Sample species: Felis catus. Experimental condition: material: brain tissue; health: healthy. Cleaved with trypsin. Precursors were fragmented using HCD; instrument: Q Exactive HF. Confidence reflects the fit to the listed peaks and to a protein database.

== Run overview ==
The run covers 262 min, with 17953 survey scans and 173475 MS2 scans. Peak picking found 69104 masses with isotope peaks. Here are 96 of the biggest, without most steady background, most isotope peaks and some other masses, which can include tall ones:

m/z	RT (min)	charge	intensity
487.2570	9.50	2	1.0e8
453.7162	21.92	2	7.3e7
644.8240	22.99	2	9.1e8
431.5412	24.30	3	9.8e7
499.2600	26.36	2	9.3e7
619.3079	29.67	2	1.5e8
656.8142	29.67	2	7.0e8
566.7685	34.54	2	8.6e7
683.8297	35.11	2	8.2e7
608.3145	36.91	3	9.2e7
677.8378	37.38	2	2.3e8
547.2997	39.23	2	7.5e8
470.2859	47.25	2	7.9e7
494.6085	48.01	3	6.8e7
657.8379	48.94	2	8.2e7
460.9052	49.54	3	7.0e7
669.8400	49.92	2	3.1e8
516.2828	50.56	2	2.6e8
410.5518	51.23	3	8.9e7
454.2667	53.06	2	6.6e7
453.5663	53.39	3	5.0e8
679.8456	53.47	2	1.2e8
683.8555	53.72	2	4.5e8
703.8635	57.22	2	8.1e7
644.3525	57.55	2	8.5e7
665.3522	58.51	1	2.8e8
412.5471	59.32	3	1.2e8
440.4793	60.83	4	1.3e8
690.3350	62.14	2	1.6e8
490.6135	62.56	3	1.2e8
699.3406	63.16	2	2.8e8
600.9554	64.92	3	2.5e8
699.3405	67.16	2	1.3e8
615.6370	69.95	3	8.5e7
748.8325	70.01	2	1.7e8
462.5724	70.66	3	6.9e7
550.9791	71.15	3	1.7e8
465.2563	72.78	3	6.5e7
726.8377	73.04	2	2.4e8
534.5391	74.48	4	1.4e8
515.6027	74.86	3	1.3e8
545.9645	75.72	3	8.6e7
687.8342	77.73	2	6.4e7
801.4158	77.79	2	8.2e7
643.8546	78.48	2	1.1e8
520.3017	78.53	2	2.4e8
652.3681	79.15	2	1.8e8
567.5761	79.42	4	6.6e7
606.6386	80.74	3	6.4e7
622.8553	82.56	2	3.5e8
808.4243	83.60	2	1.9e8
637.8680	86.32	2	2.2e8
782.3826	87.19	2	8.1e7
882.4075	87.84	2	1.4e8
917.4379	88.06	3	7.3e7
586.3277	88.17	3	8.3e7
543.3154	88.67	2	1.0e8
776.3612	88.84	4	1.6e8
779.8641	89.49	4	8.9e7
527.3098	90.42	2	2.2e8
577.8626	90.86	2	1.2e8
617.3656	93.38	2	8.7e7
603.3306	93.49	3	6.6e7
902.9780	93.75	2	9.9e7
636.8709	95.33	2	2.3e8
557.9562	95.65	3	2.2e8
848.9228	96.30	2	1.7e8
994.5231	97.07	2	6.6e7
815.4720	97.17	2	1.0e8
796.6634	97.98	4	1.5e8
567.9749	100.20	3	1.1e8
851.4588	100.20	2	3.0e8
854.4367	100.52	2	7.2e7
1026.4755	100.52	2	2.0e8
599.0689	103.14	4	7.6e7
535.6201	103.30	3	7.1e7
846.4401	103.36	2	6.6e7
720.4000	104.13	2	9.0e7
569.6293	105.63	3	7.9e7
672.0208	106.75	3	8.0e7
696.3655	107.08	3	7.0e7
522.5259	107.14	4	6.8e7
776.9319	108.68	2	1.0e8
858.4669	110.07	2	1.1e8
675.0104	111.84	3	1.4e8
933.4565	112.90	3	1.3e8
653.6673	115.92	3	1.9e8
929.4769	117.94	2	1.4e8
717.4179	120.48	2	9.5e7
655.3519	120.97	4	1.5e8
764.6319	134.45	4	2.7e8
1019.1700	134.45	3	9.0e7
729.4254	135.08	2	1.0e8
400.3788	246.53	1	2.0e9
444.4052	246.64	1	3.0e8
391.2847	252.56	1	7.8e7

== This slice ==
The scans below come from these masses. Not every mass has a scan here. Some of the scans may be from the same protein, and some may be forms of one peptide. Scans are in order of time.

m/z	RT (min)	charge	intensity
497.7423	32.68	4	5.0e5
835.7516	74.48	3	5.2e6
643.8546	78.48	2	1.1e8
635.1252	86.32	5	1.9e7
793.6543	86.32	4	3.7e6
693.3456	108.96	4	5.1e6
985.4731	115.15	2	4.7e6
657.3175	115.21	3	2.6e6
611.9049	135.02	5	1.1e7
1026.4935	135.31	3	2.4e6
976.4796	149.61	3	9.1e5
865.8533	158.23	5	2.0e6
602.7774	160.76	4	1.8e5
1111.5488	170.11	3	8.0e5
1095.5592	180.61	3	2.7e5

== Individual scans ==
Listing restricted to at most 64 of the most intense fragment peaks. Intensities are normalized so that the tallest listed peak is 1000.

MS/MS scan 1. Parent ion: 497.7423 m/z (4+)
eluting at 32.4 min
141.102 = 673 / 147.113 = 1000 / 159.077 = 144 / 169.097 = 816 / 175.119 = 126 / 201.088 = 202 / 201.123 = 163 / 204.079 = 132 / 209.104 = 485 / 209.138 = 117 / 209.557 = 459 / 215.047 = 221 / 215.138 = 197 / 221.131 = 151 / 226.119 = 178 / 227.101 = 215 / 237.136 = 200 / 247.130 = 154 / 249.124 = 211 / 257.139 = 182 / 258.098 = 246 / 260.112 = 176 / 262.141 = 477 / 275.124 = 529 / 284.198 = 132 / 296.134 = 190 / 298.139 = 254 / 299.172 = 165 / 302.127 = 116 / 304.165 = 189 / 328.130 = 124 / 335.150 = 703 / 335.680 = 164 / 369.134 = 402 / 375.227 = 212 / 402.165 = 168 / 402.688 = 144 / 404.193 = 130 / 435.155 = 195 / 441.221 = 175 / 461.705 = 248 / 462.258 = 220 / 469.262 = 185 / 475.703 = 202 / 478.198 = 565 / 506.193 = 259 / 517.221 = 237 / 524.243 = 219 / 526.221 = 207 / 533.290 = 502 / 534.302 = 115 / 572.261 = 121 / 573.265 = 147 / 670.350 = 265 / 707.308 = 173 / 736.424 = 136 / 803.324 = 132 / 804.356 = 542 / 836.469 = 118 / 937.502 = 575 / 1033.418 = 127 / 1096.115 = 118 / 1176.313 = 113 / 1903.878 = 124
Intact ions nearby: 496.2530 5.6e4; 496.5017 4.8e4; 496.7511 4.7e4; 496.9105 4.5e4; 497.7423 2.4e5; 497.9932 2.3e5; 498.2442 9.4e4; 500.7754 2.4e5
Proposed peptide: AC(cam)HHPAEFTPAVHASLDK
Posterior probability: 99%
Alternative assignments: -
Source protein: Hemoglobin subunit alpha (HBA, P07405) (or a close relative)
Fragment ions:
147.113,y1
937.502,y9
478.198,a4
533.290,y5
262.141,y2
369.134,b3
670.350,y6
506.193,b4
298.139,PAE internal
517.221,b9-18(2+)
462.258,y4
375.227,y3
526.221,b9(2+)
475.703,b8(2+)
435.155,C(cam)HH internal
296.134,HAS internal
469.262,y9(2+)
402.165,b7(2+)
335.680,y6(2+)
204.079,a2
803.324,b7
1033.418,b9-18
302.127,b5(2+)

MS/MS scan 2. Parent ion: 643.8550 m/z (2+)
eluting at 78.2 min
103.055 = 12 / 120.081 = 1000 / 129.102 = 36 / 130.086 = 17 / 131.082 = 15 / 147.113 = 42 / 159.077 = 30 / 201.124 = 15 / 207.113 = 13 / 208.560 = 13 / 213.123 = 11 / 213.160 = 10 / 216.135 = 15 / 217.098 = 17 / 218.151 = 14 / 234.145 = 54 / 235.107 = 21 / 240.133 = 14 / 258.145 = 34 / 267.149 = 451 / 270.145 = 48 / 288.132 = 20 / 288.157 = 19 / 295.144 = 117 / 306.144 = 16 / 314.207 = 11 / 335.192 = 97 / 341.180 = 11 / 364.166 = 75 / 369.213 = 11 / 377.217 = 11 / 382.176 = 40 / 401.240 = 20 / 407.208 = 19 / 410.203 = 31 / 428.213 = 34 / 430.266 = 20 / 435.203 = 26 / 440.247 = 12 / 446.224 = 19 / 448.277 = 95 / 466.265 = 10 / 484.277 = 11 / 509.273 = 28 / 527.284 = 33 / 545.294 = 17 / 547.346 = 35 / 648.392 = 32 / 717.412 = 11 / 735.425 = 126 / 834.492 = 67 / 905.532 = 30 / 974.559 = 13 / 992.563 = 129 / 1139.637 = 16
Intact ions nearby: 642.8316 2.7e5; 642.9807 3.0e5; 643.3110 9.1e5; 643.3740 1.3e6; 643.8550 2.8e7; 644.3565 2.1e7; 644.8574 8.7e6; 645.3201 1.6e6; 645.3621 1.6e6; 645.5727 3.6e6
Proposed peptide: FFSAVSTVLTSK
Posterior probability: 99%
Alternative assignments: -
Source protein: Hemoglobin subunit alpha (HBA, P07405) (or a close relative)
Fragment ions:
120.081,F immonium
267.149,a2
992.563,y10
735.425,y7
295.144,b2
335.192,y3
448.277,y4
364.166,b3-18
834.492,y8
234.145,y2
270.145,VST-18 internal
147.113,y1
382.176,b3
129.102,y1-18
547.346,y5
258.145,SAV internal
648.392,y6
905.532,y9
159.077,SA internal
435.203,b4-18
235.107,FS internal
401.240,STVL internal
430.266,y4-18
288.132,FSA-18 internal
288.157,VST internal
217.098,FS-18 internal
130.086,y1-17
306.144,FSA internal
1139.637,y11
131.082,SA-28 internal
216.135,y2-18
201.124,TV internal
240.133,SAV-18 internal
974.559,y10-18
207.113,FS-28 internal
717.412,y7-18
314.207,TVL internal
213.160,VL internal

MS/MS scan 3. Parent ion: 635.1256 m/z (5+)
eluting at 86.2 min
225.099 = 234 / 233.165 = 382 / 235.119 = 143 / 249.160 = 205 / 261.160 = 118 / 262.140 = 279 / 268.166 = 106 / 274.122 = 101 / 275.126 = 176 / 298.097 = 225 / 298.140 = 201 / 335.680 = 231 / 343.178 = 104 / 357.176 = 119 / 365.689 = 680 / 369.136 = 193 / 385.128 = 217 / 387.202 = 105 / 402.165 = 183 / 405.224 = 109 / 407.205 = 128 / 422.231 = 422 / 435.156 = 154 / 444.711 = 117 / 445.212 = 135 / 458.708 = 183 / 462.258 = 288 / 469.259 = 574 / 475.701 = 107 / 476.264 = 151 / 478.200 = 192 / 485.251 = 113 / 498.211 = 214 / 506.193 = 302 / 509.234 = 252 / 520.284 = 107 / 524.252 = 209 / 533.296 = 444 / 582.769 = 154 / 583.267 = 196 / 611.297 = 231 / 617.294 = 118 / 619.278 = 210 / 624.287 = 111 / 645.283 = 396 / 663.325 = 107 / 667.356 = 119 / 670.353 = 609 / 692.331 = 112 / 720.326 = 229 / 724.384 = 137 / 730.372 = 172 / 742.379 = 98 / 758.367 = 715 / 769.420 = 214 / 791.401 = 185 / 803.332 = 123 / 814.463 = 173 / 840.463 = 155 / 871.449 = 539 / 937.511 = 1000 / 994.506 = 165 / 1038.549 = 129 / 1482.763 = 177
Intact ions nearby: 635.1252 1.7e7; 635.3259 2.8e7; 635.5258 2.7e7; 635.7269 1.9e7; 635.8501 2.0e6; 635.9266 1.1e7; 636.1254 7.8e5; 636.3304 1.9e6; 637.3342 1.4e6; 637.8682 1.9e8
Relative to scan 1, the neutral mass is about 1183.65 Da heavier. Shared peaks include scan 1's y2, y4, y5, y6, y6(2+), y9 and y9(2+).
Proposed peptide: FLSHC(cam)LLVTLAC(cam)HHPAEFTPAVHASLDK
Posterior probability: 99%
Alternative assignments: -
Source protein: Hemoglobin subunit alpha (HBA, P07405) (or a close relative)
Fragment ions:
937.511,y9
758.367,b6
670.353,y6
469.259,y9(2+)
871.449,b7
533.296,y5
645.283,b5
233.165,a2
506.193,AC(cam)HH internal
462.258,y4
262.140,y2
225.099,SH internal
335.680,y6(2+)
298.097,HC(cam) internal
385.128,SHC(cam) internal
498.211,LSHC(cam) internal
769.420,y7
298.140,PAE internal
369.136,AC(cam)H internal
1482.763,y14
275.126,HH internal
730.372,a6
840.463,y8
435.156,C(cam)HH internal
476.264,PAVHA internal
235.119,HP internal
445.212,PAEF internal
1038.549,y10
261.160,b2
485.251,b4
405.224,PAVH internal
663.325,y18(3+)
268.166,PAV internal
274.122,C(cam)L internal

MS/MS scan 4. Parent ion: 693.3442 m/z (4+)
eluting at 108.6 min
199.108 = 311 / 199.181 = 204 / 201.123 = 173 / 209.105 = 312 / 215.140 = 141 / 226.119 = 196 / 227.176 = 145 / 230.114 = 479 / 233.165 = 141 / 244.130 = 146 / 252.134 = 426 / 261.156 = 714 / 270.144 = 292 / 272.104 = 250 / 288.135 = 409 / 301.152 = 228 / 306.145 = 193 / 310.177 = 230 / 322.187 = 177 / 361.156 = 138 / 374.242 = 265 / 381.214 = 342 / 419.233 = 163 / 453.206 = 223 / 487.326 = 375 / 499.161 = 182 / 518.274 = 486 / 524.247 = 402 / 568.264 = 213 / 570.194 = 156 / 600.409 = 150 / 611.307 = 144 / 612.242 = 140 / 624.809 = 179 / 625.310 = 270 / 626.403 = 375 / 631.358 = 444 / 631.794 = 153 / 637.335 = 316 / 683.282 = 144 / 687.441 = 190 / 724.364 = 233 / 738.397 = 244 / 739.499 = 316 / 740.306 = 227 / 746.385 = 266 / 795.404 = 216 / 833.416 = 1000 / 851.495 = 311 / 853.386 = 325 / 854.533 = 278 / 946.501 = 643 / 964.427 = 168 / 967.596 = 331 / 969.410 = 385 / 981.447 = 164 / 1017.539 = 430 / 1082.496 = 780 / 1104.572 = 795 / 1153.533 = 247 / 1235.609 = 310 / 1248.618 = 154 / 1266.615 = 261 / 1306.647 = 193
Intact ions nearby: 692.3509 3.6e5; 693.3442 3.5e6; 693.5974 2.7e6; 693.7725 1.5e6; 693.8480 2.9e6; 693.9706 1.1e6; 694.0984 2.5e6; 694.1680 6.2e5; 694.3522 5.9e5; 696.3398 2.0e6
Proposed peptide: ALTQAVAHMDDLPTAMSALSDLHAYK
Posterior probability: 99%
Alternative assignments: -
Source protein: Hemoglobin subunit alpha (HBA, P07405) (or a close relative)
Fragment ions:
833.416,y7
1104.572,y10
946.501,y8
518.274,y4
631.358,y5
1017.539,y9
252.134,PTA-18 internal
381.214,y3
1235.609,y11
270.144,PTA internal
625.310,b12-18(2+) iso1
746.385,y6
1266.615,b12
1153.533,b11
310.177,y2
301.152,TQA internal
568.264,b11-18(2+)
1306.647,y12
499.161,HMDD internal
624.809,b12-18(2+)
322.187,LHA internal
981.447,y18-17(2+)
361.156,AMSA internal

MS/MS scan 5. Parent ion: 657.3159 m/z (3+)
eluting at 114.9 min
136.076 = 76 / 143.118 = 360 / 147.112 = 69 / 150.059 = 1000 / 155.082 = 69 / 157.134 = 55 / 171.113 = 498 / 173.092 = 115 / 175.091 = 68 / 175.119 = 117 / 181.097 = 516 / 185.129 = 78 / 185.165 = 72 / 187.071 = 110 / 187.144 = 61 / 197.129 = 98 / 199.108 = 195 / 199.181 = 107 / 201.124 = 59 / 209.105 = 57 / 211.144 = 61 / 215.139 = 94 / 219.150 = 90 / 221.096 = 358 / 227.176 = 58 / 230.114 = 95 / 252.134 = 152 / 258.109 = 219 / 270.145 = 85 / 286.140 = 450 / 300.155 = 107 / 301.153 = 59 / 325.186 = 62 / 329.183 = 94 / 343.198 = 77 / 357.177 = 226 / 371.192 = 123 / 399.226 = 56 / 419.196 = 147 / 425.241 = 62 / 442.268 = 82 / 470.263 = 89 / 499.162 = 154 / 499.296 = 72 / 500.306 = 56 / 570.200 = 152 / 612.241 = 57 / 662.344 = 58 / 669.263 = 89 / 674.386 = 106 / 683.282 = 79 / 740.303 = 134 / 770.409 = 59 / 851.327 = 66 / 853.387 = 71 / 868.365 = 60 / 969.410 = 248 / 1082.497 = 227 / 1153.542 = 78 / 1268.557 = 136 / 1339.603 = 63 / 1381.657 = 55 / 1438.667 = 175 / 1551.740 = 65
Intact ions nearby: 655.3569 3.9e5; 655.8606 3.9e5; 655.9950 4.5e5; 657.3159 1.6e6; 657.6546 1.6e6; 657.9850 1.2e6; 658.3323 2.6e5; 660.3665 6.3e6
Proposed peptide: VADALTQAVAHMDDLPTAM
Posterior probability: 99%
Alternative assignments: -
Source protein: Hemoglobin subunit alpha (HBA, P07405) (or a close relative)
Fragment ions:
150.059,y1
171.113,b2
286.140,b3
143.118,a2
221.096,y2
357.177,b4
258.109,ADA internal
1438.667,b14
499.162,HMDD internal
252.134,PTA-18 internal
419.196,y4
371.192,ADAL internal
300.155,DAL internal
329.183,a4
470.263,b5
270.145,PTA internal
442.268,a5
343.198,LTQ internal
1551.740,b15
325.186,LTQ-18 internal
301.153,TQA internal
770.409,b8

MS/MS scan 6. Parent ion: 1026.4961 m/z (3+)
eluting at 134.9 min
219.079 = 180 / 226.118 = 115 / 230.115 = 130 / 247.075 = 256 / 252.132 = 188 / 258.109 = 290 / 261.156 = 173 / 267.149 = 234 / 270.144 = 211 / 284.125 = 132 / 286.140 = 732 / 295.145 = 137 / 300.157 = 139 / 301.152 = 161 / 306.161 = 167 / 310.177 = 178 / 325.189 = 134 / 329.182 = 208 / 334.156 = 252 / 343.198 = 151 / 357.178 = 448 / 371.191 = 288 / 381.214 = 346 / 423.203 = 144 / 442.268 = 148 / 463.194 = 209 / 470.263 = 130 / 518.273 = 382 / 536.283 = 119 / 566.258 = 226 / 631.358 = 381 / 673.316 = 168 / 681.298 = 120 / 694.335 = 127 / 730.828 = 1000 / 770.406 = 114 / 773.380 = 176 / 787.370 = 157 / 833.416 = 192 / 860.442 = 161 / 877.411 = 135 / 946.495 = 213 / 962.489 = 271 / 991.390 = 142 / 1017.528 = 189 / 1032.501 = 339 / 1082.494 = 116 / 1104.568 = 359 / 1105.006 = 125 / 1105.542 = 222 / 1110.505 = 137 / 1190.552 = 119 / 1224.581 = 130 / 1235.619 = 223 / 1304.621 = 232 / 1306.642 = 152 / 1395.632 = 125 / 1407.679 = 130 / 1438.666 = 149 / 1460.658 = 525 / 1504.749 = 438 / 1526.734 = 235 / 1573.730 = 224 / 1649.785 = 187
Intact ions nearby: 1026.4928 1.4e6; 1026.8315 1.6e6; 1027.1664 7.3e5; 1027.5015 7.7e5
Against scan 4, the neutral mass is about 307.12 Da heavier. Recurring here: that scan's y4, y5, y7, y8, y9, y10, y11 and y12. Moved by the same mass: scan 4's b11 to 1460.658 (b14 here), b12 to 1573.730 (b15 here).
Proposed peptide: VADALTQAVAHMDDLPTAMSALSDLHAYK with a sodium ion in place of a proton (+21.982 Da); the site is not settled
Posterior probability: 90%
Alternative assignments: -
Source protein: Hemoglobin subunit alpha (HBA, P07405) (or a close relative)
Fragment ions:
730.828,b14(2+)
286.140,b3
1460.658,b14
357.178,b4
1504.749,y14
518.273,y4
631.358,y5
1104.568,y10
381.214,y3
258.109,ADA internal
371.191,ADAL internal
1304.621,y24(2+)
1573.730,b15
1235.619,y11
946.495,y8
270.144,PTA internal
329.182,a4
833.416,y7
1017.528,y9
252.132,PTA-18 internal
219.079,MS internal
310.177,y2
673.316,b13(2+)
301.152,TQA internal
787.370,b15(2+)
1306.642,y12
343.198,LTQ internal
442.268,a5
300.157,DAL internal
877.411,b17-18(2+)
325.189,LTQ-18 internal
230.115,TQ internal
470.263,b5
1105.006,y20(2+)
770.406,b8

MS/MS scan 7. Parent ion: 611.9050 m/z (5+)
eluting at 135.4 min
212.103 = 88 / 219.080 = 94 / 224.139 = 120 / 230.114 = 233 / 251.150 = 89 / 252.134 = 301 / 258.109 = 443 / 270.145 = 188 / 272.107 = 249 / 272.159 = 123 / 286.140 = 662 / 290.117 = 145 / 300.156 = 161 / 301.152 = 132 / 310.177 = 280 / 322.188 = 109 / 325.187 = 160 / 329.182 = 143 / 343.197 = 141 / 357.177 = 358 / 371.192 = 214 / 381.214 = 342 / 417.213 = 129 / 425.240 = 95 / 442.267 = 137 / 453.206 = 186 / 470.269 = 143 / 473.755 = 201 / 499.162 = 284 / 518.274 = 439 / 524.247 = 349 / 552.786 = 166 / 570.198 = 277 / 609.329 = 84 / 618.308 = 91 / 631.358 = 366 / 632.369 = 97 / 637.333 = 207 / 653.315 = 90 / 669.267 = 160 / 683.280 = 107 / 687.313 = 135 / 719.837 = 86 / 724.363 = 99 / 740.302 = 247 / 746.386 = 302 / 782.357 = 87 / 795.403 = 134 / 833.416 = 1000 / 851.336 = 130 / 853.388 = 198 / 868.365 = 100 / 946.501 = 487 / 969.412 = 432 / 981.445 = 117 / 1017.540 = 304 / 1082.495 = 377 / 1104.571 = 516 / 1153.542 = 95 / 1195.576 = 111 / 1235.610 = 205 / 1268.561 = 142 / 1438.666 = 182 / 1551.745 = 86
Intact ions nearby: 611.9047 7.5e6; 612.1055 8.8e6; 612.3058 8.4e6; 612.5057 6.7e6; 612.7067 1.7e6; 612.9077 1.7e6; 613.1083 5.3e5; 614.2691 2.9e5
Compared with scan 6, this peptide measures about 21.98 Da lighter. Shared peaks include scan 6's y3, y4, y5, y7, y8, y9, y10 and y11. Shifted by that mass, divided by the ion's charge: that scan's b14 to 1438.666, b14(2+) to 719.837, b15 to 1551.745.
Proposed peptide: VADALTQAVAHMDDLPTAMSALSDLHAYK
Posterior probability: 99%
Alternative assignments: -
Source protein: Hemoglobin subunit alpha (HBA, P07405) (or a close relative)
Fragment ions:
833.416,y7
286.140,b3
1104.571,y10
946.501,y8
258.109,ADA internal
518.274,y4
631.358,y5
357.177,b4
381.214,y3
1017.540,y9
746.386,y6
252.134,PTA-18 internal
499.162,HMDD internal
310.177,y2
272.107,AMS-18 internal
230.114,TQ internal
371.192,ADAL internal
1235.610,y11
473.755,y8(2+)
270.145,PTA internal
1438.666,b14
552.786,y10(2+)
300.156,DAL internal
325.187,LTQ-18 internal
290.117,AMS internal
329.182,a4
343.197,LTQ internal
301.152,TQA internal
417.213,y7(2+)
272.159,SAL internal
322.188,LHA internal
219.080,MS internal
618.308,y11(2+)
653.315,b13-18(2+)
251.150,LH internal
212.103,TQ-18 internal
1551.745,b15
719.837,b14(2+)

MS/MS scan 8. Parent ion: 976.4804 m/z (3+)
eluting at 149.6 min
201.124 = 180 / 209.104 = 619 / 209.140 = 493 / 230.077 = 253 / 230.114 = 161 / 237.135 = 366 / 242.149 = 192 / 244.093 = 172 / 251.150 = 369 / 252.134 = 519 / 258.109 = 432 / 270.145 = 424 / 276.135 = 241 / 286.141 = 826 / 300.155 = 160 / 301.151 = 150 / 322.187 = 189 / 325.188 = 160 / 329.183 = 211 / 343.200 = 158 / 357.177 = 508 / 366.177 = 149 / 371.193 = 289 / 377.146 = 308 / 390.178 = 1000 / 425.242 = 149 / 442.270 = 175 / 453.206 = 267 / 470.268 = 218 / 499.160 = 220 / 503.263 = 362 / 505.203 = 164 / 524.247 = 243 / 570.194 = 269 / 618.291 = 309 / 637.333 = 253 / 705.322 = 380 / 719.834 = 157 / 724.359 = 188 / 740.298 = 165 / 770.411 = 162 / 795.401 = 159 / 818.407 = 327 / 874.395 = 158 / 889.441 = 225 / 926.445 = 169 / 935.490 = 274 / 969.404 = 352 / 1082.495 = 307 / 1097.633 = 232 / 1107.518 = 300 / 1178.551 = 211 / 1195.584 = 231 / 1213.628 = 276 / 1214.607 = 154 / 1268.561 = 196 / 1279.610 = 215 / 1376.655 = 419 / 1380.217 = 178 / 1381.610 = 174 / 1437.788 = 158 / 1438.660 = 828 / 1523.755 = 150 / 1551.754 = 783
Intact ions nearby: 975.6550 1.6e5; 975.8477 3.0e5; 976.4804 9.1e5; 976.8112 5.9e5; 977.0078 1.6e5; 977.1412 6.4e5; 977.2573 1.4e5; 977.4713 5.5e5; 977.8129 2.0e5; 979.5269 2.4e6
Against scan 7, this peptide measures about 128.07 Da lighter. Shared peaks include scan 7's b3, b4, b14, b14(2+) and b15. Moved by the same mass: that scan's y11 to 1107.518 (y10 here).
Proposed peptide: VADALTQAVAHMDDLPTAMSALSDLHAY
Posterior probability: 99%
Alternative assignments: -
Source protein: Hemoglobin subunit alpha (HBA, P07405) (or a close relative)
Fragment ions:
390.178,y3
1438.660,b14
286.141,b3
1551.754,b15
209.104,AH internal
252.134,y4(2+)
357.177,b4
258.109,ADA internal
270.145,PTA internal
1376.655,y13
705.322,y6
251.150,LH internal
503.263,y4
818.407,y7
618.291,y5
1107.518,y10
371.193,ADAL internal
889.441,y8
499.160,HMDD internal
470.268,b5
1279.610,y12
329.183,a4
1178.551,y11
242.149,AVA internal
322.187,LHA internal
201.124,LS internal
442.270,a5
770.411,b8
230.114,TQ internal
300.155,DAL internal
325.188,LTQ-18 internal
343.200,LTQ internal
719.834,b14(2+)
301.151,TQA internal
1523.755,a15
366.177,DLH internal

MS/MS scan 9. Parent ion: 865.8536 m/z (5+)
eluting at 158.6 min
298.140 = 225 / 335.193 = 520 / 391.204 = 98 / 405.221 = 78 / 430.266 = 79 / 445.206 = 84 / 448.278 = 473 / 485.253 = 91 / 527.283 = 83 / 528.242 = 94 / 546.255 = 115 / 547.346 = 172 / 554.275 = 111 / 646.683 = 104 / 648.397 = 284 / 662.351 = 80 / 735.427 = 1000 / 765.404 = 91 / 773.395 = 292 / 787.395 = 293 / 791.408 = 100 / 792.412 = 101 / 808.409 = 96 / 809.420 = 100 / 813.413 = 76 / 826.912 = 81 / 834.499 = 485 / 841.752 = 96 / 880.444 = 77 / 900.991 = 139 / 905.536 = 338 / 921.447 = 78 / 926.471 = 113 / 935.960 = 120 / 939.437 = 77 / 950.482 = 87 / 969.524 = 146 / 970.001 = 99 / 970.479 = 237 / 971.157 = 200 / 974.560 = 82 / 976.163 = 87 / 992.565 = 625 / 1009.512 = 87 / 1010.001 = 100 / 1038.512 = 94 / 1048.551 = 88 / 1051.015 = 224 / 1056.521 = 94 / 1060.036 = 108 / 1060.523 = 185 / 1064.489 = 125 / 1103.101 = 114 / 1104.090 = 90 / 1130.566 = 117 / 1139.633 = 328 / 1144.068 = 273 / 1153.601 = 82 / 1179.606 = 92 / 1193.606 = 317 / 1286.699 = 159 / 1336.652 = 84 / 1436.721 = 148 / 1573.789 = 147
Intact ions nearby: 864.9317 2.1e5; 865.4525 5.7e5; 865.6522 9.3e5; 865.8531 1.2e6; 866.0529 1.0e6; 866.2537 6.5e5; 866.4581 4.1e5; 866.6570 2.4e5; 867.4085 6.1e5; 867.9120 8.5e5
Against scan 2, this peptide measures about 3038.54 Da heavier. Recurring here: scan 2's y4, y5, y6, y7, y8, y9, y10 and y11.
Proposed peptide: FLSHCLLVTLACHHPAEFTPAVHASLDKFFSAVSTVLTSK
Posterior probability: 90%
Alternative assignments: -
Source protein: Hemoglobin subunit alpha (HBA, P07405) (or a close relative)
Fragment ions:
735.427,y7
992.565,y10
335.193,y3
834.499,y8
448.278,y4
905.536,y9
1139.633,y11
648.397,y6
298.140,PAE internal
971.157,b27(3+)
547.346,y5
1286.699,y12
969.524,y18(2+)
900.991,y17(2+)
546.255,PAEFT internal
1103.101,y21(2+)
646.683,y18(3+)
485.253,b4
445.206,PAEF internal
974.560,y10-18
430.266,y4-18

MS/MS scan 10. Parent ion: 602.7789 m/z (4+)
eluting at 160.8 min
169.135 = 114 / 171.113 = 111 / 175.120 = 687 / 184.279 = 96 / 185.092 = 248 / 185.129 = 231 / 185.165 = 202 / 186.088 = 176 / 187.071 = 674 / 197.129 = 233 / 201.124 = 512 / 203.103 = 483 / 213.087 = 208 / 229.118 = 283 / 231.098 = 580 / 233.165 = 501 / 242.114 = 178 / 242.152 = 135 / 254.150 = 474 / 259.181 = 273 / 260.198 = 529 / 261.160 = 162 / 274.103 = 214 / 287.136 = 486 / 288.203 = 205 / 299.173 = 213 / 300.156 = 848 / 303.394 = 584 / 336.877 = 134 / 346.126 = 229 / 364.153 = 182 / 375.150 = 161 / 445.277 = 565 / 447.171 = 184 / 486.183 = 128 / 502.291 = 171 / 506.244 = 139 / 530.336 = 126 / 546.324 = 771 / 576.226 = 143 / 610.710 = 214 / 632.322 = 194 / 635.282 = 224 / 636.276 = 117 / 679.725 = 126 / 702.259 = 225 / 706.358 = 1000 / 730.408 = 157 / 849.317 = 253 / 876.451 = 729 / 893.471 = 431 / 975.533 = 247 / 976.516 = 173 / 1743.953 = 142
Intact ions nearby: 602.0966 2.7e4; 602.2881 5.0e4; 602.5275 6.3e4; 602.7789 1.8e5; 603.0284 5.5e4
Proposed peptide: none found

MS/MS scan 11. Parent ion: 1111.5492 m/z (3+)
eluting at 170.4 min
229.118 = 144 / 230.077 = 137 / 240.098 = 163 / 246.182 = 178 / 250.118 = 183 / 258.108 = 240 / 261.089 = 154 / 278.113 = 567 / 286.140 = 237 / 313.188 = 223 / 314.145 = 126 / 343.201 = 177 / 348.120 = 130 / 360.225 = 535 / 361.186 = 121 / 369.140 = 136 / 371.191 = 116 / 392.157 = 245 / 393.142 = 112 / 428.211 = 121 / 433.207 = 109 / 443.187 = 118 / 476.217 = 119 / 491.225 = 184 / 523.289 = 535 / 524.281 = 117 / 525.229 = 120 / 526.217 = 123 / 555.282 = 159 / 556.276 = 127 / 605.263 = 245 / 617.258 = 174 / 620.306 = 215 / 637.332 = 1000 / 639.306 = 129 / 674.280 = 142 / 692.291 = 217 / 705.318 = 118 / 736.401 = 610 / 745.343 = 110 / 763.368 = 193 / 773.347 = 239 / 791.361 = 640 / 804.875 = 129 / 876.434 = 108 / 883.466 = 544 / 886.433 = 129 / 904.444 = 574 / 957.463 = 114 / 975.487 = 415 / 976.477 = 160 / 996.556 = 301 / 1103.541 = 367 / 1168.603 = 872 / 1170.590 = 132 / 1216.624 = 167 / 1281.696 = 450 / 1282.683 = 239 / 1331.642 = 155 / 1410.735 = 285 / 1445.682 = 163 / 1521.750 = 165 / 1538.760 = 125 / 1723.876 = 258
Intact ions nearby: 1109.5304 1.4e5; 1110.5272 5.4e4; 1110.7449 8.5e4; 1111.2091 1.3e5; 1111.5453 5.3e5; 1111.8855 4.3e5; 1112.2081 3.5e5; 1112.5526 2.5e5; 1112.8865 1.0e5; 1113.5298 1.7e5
Proposed peptide: no peptide assigned

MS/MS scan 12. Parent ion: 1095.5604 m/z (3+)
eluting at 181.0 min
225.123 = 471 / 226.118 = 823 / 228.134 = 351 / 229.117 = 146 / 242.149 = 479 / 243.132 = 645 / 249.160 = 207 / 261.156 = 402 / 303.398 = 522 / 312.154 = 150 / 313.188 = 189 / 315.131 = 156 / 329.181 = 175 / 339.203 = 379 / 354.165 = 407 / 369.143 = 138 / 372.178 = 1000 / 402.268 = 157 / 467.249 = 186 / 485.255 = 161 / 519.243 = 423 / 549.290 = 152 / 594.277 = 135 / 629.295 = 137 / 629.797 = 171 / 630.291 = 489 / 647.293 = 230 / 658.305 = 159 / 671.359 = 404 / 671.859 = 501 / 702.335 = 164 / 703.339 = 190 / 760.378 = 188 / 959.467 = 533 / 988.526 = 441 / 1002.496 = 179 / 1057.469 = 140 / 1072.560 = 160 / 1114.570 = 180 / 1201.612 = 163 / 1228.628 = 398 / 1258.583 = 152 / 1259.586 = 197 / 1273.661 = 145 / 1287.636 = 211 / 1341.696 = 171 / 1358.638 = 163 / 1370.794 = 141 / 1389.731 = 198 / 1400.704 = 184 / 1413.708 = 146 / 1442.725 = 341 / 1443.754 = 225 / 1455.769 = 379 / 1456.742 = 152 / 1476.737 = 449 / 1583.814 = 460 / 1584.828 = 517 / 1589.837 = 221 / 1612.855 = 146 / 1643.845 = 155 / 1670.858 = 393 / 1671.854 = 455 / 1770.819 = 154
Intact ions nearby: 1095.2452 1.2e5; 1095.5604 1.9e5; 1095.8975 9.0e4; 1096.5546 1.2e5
Proposed peptide: ELELVEDVWRGEAQ(deam)DLLSQIAQLQEENK picked at isotope +1
Posterior probability: 55%
Alternative assignments: ELELVEDVWRGEAQDLLSQIAQLQEENK picked at isotope +2 (35%)
Source protein: RILP-like protein 1 (RILPL1, A0ABI7ZPG8)
Fragment ions, assuming the first:
372.178,b3
243.132,b2
959.467,y8
225.123,b2-18
519.243,y4
354.165,b3-18
261.156,y2
1228.628,y21(2+)
647.293,y5
1287.636,y11
313.188,QIA internal
760.378,y6
467.249,b4-18
329.181,LSQ internal
485.255,b4
1072.560,y9
1770.819,b15
1456.742,y25(2+)
629.295,y5-18

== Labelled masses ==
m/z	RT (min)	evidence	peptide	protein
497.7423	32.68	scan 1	AC(cam)HHPAEFTPAVHASLDK	HBA (or a close relative)
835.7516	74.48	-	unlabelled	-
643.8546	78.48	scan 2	FFSAVSTVLTSK	HBA (or a close relative)
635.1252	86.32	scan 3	FLSHC(cam)LLVTLAC(cam)HHPAEFTPAVHASLDK	HBA (or a close relative)
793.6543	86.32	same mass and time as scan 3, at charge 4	FLSHC(cam)LLVTLAC(cam)HHPAEFTPAVHASLDK	HBA (or a close relative)
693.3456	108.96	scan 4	ALTQAVAHMDDLPTAMSALSDLHAYK	HBA (or a close relative)
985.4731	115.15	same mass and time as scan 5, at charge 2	VADALTQAVAHMDDLPTAM	HBA (or a close relative)
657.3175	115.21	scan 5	VADALTQAVAHMDDLPTAM	HBA (or a close relative)
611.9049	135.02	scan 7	VADALTQAVAHMDDLPTAMSALSDLHAYK	HBA (or a close relative)
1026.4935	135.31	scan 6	VADALTQAVAHMDDLPTAMSALSDLHAYK plus a sodium ion in place of a proton (+21.982 Da), site not determined	HBA (or a close relative)
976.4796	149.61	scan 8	VADALTQAVAHMDDLPTAMSALSDLHAY	HBA (or a close relative)
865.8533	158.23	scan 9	FLSHCLLVTLACHHPAEFTPAVHASLDKFFSAVSTVLTSK	HBA (or a close relative)
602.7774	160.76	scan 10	unlabelled	-
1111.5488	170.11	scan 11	unlabelled	-
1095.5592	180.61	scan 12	ELELVEDVWRGEAQ(deam)DLLSQIAQLQEENK picked at isotope +1 (uncertain)	RILPL1

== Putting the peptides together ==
- Scans 1, 2, 3, 4, 5, 6, 7, 8 and 9: 8 peptides of Hemoglobin subunit alpha (HBA, P07405). These scans cover residues 62-90 and 100-139 of its 141 residues.